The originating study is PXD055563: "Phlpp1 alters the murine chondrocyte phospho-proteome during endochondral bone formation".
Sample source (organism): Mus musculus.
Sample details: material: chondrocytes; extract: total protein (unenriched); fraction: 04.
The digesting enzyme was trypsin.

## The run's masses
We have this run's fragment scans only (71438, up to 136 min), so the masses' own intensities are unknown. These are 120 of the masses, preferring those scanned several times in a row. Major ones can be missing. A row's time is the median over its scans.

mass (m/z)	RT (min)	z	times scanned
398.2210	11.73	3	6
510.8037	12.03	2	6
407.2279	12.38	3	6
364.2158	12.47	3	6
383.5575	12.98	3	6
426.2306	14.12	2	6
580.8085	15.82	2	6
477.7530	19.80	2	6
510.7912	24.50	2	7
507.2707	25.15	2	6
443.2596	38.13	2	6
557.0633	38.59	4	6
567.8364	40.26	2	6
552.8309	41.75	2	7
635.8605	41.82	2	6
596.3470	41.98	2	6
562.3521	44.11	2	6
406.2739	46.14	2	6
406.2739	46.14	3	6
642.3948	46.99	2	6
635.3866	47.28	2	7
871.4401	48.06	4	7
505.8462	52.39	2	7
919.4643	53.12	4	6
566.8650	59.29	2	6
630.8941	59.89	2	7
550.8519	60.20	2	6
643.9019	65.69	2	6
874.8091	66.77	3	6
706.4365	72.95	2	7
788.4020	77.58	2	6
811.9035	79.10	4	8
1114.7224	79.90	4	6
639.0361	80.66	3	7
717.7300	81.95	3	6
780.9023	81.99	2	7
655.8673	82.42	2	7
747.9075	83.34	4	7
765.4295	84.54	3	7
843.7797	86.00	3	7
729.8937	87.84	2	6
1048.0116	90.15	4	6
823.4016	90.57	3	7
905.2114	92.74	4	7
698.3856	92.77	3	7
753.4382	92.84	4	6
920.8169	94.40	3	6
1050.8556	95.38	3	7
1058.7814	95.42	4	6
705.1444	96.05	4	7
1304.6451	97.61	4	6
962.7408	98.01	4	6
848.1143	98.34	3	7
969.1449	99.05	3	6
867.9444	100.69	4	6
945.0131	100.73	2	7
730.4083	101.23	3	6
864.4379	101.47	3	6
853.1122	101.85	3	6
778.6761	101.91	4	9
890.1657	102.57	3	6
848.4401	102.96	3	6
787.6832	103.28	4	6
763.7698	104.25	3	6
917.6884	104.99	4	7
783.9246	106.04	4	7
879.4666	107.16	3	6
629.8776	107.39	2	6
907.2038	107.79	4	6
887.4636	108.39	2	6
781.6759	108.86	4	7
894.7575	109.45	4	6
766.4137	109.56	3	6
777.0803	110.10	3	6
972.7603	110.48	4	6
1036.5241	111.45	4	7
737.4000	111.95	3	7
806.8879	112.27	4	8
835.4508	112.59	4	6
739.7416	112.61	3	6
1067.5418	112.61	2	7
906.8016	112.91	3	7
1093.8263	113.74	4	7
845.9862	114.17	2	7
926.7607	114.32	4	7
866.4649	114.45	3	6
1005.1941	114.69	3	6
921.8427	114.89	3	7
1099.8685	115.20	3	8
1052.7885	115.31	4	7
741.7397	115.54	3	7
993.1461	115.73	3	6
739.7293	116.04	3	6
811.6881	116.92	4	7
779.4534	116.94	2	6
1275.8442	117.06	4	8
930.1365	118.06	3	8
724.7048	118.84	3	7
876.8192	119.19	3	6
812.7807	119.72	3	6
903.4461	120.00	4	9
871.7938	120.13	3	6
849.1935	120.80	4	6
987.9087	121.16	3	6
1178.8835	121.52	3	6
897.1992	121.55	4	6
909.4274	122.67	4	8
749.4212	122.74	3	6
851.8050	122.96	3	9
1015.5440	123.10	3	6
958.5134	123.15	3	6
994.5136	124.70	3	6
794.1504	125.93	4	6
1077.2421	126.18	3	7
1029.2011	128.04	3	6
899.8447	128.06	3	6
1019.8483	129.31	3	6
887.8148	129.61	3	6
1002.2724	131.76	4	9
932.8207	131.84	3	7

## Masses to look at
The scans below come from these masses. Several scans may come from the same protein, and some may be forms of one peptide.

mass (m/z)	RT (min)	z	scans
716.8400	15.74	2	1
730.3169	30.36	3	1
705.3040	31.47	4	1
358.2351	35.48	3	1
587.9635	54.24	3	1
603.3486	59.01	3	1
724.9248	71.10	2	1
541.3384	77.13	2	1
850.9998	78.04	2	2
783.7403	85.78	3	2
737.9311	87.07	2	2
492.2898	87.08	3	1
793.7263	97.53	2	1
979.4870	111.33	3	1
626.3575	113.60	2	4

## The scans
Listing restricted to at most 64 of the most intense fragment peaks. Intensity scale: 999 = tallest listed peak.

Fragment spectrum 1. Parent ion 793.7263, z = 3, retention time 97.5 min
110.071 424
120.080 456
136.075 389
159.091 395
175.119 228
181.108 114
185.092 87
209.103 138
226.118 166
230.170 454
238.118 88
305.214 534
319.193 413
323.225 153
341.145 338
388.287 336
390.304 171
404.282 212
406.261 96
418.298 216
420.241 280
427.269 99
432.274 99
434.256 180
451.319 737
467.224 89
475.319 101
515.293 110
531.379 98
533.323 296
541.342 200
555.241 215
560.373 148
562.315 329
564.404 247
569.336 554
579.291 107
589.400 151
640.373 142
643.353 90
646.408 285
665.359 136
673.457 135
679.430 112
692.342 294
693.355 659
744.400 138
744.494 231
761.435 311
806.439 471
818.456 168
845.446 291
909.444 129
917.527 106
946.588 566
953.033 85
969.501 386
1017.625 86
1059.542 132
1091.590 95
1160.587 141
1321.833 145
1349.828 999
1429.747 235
Candidate: (tmtpro)-EQMIYWTDVTTQGSM(ox)IR [99%]
Peaks accounted for:
175.119,y1
579.291,y5
909.444,y8
434.256,b1
562.315,b2
693.355,b3
806.439,b4
969.501,b5
515.293,y5-64
643.353,y6-64
744.400,y7-64
845.446,y8-64
1059.542,y10-64
1160.587,y11-64
406.261,a1
665.359,a3
136.075,imm(Y)
159.091,imm(W)
305.214,whole tag

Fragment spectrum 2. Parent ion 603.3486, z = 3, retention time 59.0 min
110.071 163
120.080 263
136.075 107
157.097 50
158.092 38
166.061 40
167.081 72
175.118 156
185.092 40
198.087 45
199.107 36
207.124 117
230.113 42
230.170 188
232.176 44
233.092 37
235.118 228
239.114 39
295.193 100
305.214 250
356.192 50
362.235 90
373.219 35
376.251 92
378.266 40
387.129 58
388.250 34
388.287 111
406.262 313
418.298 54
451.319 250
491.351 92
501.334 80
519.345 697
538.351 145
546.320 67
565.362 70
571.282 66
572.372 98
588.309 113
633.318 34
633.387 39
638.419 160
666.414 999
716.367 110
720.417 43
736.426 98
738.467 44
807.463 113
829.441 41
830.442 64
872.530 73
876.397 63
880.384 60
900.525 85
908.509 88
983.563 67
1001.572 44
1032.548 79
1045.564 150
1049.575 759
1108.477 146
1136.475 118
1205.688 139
Candidate: (tmtpro)-TIFPHTAGNNK(tmtpro) [99%]
Peaks accounted for:
451.319,y1
565.362,y2
736.426,y4
807.463,y5
908.509,y6
1045.564,y7
406.262,b1
519.345,b2
666.414,b3
900.525,b5
1001.572,b6
501.334,b2-18
983.563,b6-18
378.266,a1
491.351,a2
638.419,a3
872.530,a5
207.124,internal PH-28
230.113,internal TAG
235.118,internal PH
239.114,internal HT
110.071,imm(H)
120.080,imm(F)
305.214,whole tag

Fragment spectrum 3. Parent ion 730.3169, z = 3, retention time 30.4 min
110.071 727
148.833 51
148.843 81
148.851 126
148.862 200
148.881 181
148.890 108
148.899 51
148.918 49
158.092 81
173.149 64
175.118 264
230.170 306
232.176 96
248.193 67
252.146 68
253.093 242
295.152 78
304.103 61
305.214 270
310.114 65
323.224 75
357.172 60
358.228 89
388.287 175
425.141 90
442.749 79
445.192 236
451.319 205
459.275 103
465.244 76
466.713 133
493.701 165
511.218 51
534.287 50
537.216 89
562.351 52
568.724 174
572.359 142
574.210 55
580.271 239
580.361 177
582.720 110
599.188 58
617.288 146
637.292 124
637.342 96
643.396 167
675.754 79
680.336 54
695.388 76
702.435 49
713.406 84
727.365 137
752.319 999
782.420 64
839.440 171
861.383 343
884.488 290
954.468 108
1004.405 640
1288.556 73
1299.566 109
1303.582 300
Candidate: (tmtpro)-C(cam)DGDHDC(cam)ADGSDEK(tmtpro) [99%]
Peaks accounted for:
451.319,y1
580.361,y2
695.388,y3
782.420,y4
839.440,y5
954.468,y6
465.244,b1
580.271,b2
637.292,b3
752.319,b4
445.192,b5^2
1004.405,b6
582.720,b7^2
675.754,b9^2
562.351,y2-18
493.701,b6-18^2
253.093,internal DH
310.114,internal GDH
425.141,internal DGDH
110.071,imm(H)
305.214,whole tag

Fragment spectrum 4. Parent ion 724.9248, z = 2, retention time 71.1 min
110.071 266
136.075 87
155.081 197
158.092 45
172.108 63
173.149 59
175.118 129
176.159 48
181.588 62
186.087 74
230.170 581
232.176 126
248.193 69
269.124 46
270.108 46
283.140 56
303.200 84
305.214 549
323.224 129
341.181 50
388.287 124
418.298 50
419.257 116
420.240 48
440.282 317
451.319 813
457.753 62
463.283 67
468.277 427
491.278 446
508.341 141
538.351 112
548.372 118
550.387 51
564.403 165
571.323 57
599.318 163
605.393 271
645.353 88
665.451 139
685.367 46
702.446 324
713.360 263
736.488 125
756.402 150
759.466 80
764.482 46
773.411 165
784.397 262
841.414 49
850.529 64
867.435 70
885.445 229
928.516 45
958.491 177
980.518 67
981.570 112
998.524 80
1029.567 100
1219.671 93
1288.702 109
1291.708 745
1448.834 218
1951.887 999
Candidate: (tmtpro)-YMNATLK(tmtpro) [99%]
Peaks accounted for:
451.319,y1
564.403,y2
665.451,y3
736.488,y4
850.529,y5
981.570,y6
468.277,b1
599.318,b2
713.360,b3
784.397,b4
885.445,b5
998.524,b6
867.435,b5-18
980.518,b6-18
440.282,a1
571.323,a2
685.367,a3
756.402,a4
1448.834,precursor
136.075,imm(Y)
305.214,whole tag
Probably co-isolated: (tmtpro)-GEPGQQGLPGVSGPPGK(tmtpro) (3+), giving b2 491.278, y2 508.341, y3 605.393, b4 645.353, y4 702.446, y5 759.466, b5 773.411, b7 958.491

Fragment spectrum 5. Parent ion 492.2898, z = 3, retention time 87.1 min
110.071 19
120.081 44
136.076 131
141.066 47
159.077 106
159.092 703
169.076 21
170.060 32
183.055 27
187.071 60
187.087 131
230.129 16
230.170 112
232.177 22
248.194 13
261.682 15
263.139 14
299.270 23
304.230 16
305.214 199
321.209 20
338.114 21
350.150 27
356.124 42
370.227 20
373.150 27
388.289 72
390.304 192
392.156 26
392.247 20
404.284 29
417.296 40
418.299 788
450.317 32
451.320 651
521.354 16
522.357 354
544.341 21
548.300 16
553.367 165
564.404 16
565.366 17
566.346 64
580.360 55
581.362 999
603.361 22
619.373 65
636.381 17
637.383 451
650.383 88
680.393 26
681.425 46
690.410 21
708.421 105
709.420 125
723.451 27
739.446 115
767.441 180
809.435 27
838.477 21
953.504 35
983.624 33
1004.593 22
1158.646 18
Candidate: (tmtpro)-LYWADAK(tmtpro) [99%]
Peaks accounted for:
451.320,y1
522.357,y2
261.682,y2^2
637.383,y3
708.421,y4
418.299,b1
581.362,b2
767.441,b3
838.477,b4
953.504,b5
619.373,y3-18
690.410,y4-18
390.304,a1
553.367,a2
739.446,a3
159.077,internal AD-28
187.071,internal AD
350.150,internal YW
373.150,internal WAD
136.076,imm(Y)
159.092,imm(W)
305.214,whole tag

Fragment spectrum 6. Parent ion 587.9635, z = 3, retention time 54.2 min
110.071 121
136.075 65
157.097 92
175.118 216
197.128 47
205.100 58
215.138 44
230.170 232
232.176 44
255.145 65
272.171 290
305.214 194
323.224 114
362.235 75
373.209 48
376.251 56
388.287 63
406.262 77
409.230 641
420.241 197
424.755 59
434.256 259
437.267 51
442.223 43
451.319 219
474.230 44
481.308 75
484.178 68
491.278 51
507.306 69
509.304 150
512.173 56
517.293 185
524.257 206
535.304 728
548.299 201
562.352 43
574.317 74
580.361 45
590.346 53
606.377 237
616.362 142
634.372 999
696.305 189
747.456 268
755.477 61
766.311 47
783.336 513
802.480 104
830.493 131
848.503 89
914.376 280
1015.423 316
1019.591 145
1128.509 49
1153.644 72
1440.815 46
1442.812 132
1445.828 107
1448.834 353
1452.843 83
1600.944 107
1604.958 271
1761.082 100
Candidate: (tmtpro)-ETVITMSGDDHPR [99%]
Peaks accounted for:
175.118,y1
272.171,y2
409.230,y3
524.257,y4
696.305,y6
783.336,y7
914.376,y8
1015.423,y9
1128.509,y10
434.256,b1
535.304,b2
634.372,b3
747.456,b4
848.503,b5
255.145,y2-17
766.311,y7-17
517.293,b2-18
616.362,b3-18
830.493,b5-18
406.262,a1
507.306,a2
606.377,a3
197.128,internal IT-18
215.138,internal IT
110.071,imm(H)
305.214,whole tag

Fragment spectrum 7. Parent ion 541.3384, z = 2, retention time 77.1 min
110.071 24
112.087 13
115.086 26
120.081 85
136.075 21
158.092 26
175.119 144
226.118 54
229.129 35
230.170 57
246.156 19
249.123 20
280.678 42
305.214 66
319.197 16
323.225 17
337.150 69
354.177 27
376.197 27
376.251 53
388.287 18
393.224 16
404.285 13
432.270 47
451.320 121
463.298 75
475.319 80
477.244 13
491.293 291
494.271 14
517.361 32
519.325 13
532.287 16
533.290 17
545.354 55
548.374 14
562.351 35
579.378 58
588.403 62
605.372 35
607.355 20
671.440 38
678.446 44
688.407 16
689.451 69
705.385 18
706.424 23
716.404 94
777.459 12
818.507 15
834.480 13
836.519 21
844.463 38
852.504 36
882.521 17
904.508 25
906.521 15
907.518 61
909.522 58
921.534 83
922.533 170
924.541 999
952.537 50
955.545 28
Candidate: (tmtpro)-AVLTFAR [99%]
Peaks accounted for:
175.119,y1
246.156,y2
393.224,y3
494.271,y4
607.355,y5
706.424,y6
376.251,b1
475.319,b2
588.403,b3
689.451,b4
836.519,b5
158.092,y1-17
229.129,y2-17
376.197,y3-17
477.244,y4-17
688.407,y6-18
671.440,b4-18
818.507,b5-18
112.087,imm(R-17)
120.081,imm(F)
305.214,whole tag

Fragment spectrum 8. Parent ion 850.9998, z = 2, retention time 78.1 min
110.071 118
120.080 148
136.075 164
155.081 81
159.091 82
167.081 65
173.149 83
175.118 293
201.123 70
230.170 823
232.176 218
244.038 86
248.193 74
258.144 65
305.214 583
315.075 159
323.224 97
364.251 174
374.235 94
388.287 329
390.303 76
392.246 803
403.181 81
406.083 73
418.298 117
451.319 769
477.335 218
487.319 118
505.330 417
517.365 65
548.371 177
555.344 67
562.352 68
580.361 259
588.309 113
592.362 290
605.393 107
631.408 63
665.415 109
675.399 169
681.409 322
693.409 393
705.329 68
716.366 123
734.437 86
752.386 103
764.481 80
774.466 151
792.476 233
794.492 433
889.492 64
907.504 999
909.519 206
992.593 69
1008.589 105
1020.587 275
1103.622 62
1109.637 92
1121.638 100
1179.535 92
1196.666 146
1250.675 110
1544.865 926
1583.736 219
Candidate: (tmtpro)-SISTVDLTEK(tmtpro) [99%]
Peaks accounted for:
451.319,y1
580.361,y2
681.409,y3
794.492,y4
909.519,y5
1008.589,y6
1109.637,y7
1196.666,y8
392.246,b1
505.330,b2
592.362,b3
693.409,b4
792.476,b5
907.504,b6
1020.587,b7
1121.638,b8
1250.675,b9
562.352,y2-18
487.319,b2-18
675.399,b4-18
774.466,b5-18
889.492,b6-18
1103.622,b8-18
364.251,a1
477.335,a2
665.415,a4
764.481,a5
992.593,a7
201.123,internal IS
403.181,internal STVD
305.214,whole tag

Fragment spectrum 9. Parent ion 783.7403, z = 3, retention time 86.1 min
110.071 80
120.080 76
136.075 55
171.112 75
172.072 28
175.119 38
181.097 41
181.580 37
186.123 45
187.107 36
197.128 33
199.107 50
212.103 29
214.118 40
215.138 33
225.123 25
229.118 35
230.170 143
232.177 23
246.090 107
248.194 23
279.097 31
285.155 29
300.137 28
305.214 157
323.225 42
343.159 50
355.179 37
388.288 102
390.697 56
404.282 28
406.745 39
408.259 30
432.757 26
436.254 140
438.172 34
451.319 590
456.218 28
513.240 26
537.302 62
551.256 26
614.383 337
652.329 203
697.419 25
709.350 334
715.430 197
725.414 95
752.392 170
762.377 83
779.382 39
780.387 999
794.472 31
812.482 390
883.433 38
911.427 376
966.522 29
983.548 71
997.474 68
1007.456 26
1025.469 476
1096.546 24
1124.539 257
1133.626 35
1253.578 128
Candidate: (tmtpro)-MTN(deam)GAMNVEIGNPTYK(tmtpro) [99%]
Peaks accounted for:
451.319,y1
614.383,y2
715.430,y3
812.482,y4
406.745,y4^2
983.548,y6
436.254,b1
537.302,b2
652.329,b3
709.350,b4
780.387,b5
911.427,b6
1025.469,b7
1124.539,b8
1253.578,b9
697.419,y3-18
794.472,y4-18
966.522,y6-17
762.377,b5-18
1007.456,b7-18
408.259,a1
752.392,a5
883.433,a6
997.474,a7
1096.546,a8
171.112,internal IG
172.072,internal GN
181.097,internal PT-18
186.123,internal NV-28
199.107,internal PT
212.103,internal NP
214.118,internal NV
229.118,internal VE
246.090,internal MN
285.155,internal IGN
343.159,internal NVE
136.075,imm(Y)
305.214,whole tag

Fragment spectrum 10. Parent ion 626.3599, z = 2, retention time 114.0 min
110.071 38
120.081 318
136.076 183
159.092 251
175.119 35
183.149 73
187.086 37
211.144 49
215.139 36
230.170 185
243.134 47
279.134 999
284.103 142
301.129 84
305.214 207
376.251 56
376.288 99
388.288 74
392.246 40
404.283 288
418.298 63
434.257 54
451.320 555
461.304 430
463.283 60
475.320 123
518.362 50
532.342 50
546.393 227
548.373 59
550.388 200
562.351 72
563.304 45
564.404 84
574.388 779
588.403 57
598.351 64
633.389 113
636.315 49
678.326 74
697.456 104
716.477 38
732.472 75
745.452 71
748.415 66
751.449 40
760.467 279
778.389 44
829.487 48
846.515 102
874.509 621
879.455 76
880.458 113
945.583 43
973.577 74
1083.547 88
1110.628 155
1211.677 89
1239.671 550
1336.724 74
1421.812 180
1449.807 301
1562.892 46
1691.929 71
Candidate: no reliable match

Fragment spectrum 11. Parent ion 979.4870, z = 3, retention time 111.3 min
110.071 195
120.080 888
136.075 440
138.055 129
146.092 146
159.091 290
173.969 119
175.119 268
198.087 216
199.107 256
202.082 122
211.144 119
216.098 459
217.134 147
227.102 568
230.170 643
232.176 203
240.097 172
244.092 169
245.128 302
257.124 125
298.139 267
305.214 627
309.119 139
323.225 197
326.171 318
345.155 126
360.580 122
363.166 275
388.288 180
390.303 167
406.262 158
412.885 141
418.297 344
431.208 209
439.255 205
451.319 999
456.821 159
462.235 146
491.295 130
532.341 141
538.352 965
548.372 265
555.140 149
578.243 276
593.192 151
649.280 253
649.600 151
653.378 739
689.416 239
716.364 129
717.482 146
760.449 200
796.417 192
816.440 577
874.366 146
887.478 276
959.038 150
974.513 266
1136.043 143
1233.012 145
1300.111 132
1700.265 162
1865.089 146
Candidate: NTFVGTPFWM(ox)APEVIQQSAYDSK(tmtpro) [55%] / NTFVGTPFW(ox)MAPEVIQQSAYDSK(tmtpro) [15%] / NTFVGTP(ox)FWMAPEVIQQSAYDSK(tmtpro) [10%] / NTFVGTPFWMAP(ox)EVIQQSAYDSK(tmtpro) [10%]
Peaks accounted for (best match):
451.319,y1
538.352,y2
653.378,y3
816.440,y4
887.478,y5
974.513,y6
216.098,b2
363.166,b3
462.235,b4
198.087,b2-18
345.155,b3-18
298.139,internal APE
326.171,internal PEV
431.208,internal PFW
439.255,internal PEVI
578.243,internal PFWM(ox)
649.280,internal PFWM(ox)A
120.080,imm(F)
136.075,imm(Y)
159.091,imm(W)
305.214,whole tag

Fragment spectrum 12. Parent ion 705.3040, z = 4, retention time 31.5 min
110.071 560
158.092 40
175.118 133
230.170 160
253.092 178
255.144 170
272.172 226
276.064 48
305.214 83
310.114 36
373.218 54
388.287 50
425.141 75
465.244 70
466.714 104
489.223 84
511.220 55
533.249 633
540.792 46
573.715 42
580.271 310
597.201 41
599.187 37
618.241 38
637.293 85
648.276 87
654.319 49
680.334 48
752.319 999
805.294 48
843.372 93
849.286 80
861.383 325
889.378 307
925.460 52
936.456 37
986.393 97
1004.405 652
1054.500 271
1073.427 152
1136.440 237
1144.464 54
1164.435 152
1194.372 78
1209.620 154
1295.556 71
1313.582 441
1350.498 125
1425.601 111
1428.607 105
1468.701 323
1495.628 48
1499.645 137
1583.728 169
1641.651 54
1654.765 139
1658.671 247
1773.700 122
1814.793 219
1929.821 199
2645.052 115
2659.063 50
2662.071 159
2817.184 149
Against scan 3, this peptide measures about 629.26 Da heavier. The peaks in common include that scan's b1, b2, b3, b4 and b6. Moved by the same mass: scan 3's y2 to 1209.620 (y7 here), y5 to 1468.701 (y10 here), y6 to 1583.728 (y11 here).
Candidate: (tmtpro)-C(cam)DGDHDC(cam)ADGSDEK(tmtpro)DC(cam)TPR [99%]
Peaks accounted for:
175.118,y1
272.172,y2
373.218,y3
533.249,y4
648.276,y5
540.792,y6^2
1209.620,y7
1468.701,y10
1583.728,y11
1654.765,y12
1814.793,y13
1929.821,y14
465.244,b1
580.271,b2
637.293,b3
752.319,b4
889.378,b5
1004.405,b6
1164.435,b7
618.241,b8^2
1350.498,b9
805.294,b12^2
158.092,y1-17
255.144,y2-17
654.319,y8-17^2
986.393,b6-18
573.715,b7-18^2
861.383,a5
1136.440,a7
253.092,internal DH
276.064,internal DC(cam)
310.114,internal GDH
425.141,internal DGDH
110.071,imm(H)
305.214,whole tag

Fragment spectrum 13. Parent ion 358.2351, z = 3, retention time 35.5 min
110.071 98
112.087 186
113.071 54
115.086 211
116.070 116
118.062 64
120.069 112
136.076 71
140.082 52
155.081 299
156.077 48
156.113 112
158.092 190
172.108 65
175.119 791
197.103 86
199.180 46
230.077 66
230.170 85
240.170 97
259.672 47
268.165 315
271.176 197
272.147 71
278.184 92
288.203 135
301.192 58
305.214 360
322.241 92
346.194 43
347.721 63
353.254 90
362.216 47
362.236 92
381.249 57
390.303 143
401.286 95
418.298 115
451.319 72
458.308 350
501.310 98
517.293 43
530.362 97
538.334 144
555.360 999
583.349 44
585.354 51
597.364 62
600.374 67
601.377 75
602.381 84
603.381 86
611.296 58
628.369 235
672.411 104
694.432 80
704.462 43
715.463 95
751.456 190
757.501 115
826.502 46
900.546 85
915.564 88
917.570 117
Candidate: (tmtpro)-GRPGIIR [95%]
Peaks accounted for:
175.119,y1
288.203,y2
401.286,y3
458.308,y4
555.360,y5
278.184,y5^2
362.236,b1
259.672,b2^2
672.411,b4
158.092,y1-17
271.176,y2-17
538.334,y5-17
694.432,y6-17
347.721,y6-17^2
501.310,b2-17
155.081,internal PG
268.165,internal PGI
381.249,internal PGII
112.087,imm(R-17)
305.214,whole tag

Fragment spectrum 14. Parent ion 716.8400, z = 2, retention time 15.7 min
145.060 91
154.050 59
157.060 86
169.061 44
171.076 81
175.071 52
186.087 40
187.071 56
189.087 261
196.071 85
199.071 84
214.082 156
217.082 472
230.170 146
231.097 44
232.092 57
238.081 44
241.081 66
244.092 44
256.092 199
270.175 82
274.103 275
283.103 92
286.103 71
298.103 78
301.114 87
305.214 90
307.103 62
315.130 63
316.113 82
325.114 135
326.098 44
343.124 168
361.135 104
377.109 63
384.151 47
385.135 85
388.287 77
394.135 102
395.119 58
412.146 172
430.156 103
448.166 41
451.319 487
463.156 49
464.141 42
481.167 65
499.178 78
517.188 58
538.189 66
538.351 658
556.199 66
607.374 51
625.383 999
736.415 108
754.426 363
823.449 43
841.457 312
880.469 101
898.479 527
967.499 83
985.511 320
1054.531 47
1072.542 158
Candidate: SEGSSSGSESSK(tmtpro) [99%]
Peaks accounted for:
451.319,y1
538.351,y2
625.383,y3
754.426,y4
841.457,y5
898.479,y6
985.511,y7
1072.542,y8
217.082,b2
274.103,b3
361.135,b4
448.166,b5
607.374,y3-18
736.415,y4-18
823.449,y5-18
880.469,y6-18
967.499,y7-18
1054.531,y8-18
199.071,b2-18
256.092,b3-18
343.124,b4-18
430.156,b5-18
517.188,b6-18
189.087,a2
145.060,internal GS
157.060,internal SS-18
169.061,internal EG-18
175.071,internal SS
187.071,internal EG
214.082,internal GSS-18
232.092,internal GSS
305.214,whole tag

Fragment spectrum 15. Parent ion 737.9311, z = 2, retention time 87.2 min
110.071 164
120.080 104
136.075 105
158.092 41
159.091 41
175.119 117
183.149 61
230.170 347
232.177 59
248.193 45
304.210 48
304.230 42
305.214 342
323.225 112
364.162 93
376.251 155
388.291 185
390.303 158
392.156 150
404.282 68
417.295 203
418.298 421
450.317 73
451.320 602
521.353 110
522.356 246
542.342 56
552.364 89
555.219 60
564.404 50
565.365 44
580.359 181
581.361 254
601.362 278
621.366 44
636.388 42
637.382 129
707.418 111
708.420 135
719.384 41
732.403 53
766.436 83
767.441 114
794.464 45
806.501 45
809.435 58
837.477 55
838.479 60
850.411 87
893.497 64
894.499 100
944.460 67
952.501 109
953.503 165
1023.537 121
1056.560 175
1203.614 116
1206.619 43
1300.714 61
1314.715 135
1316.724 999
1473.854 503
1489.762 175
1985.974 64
Same neutral mass as scan 5, in a different charge state and at about the same time. Shared peaks include that scan's b2, b3, b4, b5, y1, y2, y3 and y4.
Candidate: (tmtpro)-LYWADAK(tmtpro) [99%]
Peaks accounted for:
451.320,y1
522.356,y2
637.382,y3
708.420,y4
894.499,y5
418.298,b1
581.361,b2
767.441,b3
838.479,b4
953.503,b5
390.303,a1
136.075,imm(Y)
159.091,imm(W)
305.214,whole tag

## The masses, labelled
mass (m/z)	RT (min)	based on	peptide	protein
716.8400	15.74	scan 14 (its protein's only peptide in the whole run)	SEGSSSGSESSK(tmtpro)	Mthfr (rests on one peptide)
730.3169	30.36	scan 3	(tmtpro)-C(cam)DGDHDC(cam)ADGSDEK(tmtpro)	Lrp1
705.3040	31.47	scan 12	(tmtpro)-C(cam)DGDHDC(cam)ADGSDEK(tmtpro)DC(cam)TPR	Lrp1
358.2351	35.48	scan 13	(tmtpro)-GRPGIIR	Lrp1
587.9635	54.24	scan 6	(tmtpro)-ETVITMSGDDHPR	Lrp1
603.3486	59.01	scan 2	(tmtpro)-TIFPHTAGNNK(tmtpro)	Baiap2l1
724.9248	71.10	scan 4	(tmtpro)-YMNATLK(tmtpro)	Baiap2l1
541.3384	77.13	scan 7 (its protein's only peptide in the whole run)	(tmtpro)-AVLTFAR	Slc7a2 (or a close relative) (rests on one peptide)
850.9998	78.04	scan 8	(tmtpro)-SISTVDLTEK(tmtpro)	Baiap2l1
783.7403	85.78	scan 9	(tmtpro)-MTN(deam)GAMNVEIGNPTYK(tmtpro)	Lrp1
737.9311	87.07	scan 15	(tmtpro)-LYWADAK(tmtpro)	Lrp1 (or a close relative)
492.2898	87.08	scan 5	(tmtpro)-LYWADAK(tmtpro)	Lrp1 (or a close relative)
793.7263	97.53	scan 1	(tmtpro)-EQMIYWTDVTTQGSM(ox)IR	Lrp1
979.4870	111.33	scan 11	NTFVGTPFWM(ox)APEVIQQSAYDSK(tmtpro) (site uncertain)	Stk26
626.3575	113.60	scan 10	unknown	-

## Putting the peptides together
- Scans 1, 3, 5, 6, 9, 12, 13 and 15: 7 peptides of Prolow-density lipoprotein receptor-related protein 1 (Lrp1, Q91ZX7). These scans cover residues 534-540, 2324-2336, 3069-3085, 3595-3613, 4060-4066 and 4460-4475 of its 4545 residues. 1 of the peptides could also come from a close relative.
- Scans 2, 4 and 8: 3 peptides of BAR/IMD domain-containing adapter protein 2-like 1 (Baiap2l1, Q9DBJ3). These scans cover residues 114-120, 347-357 and 419-428 of its 514 residues.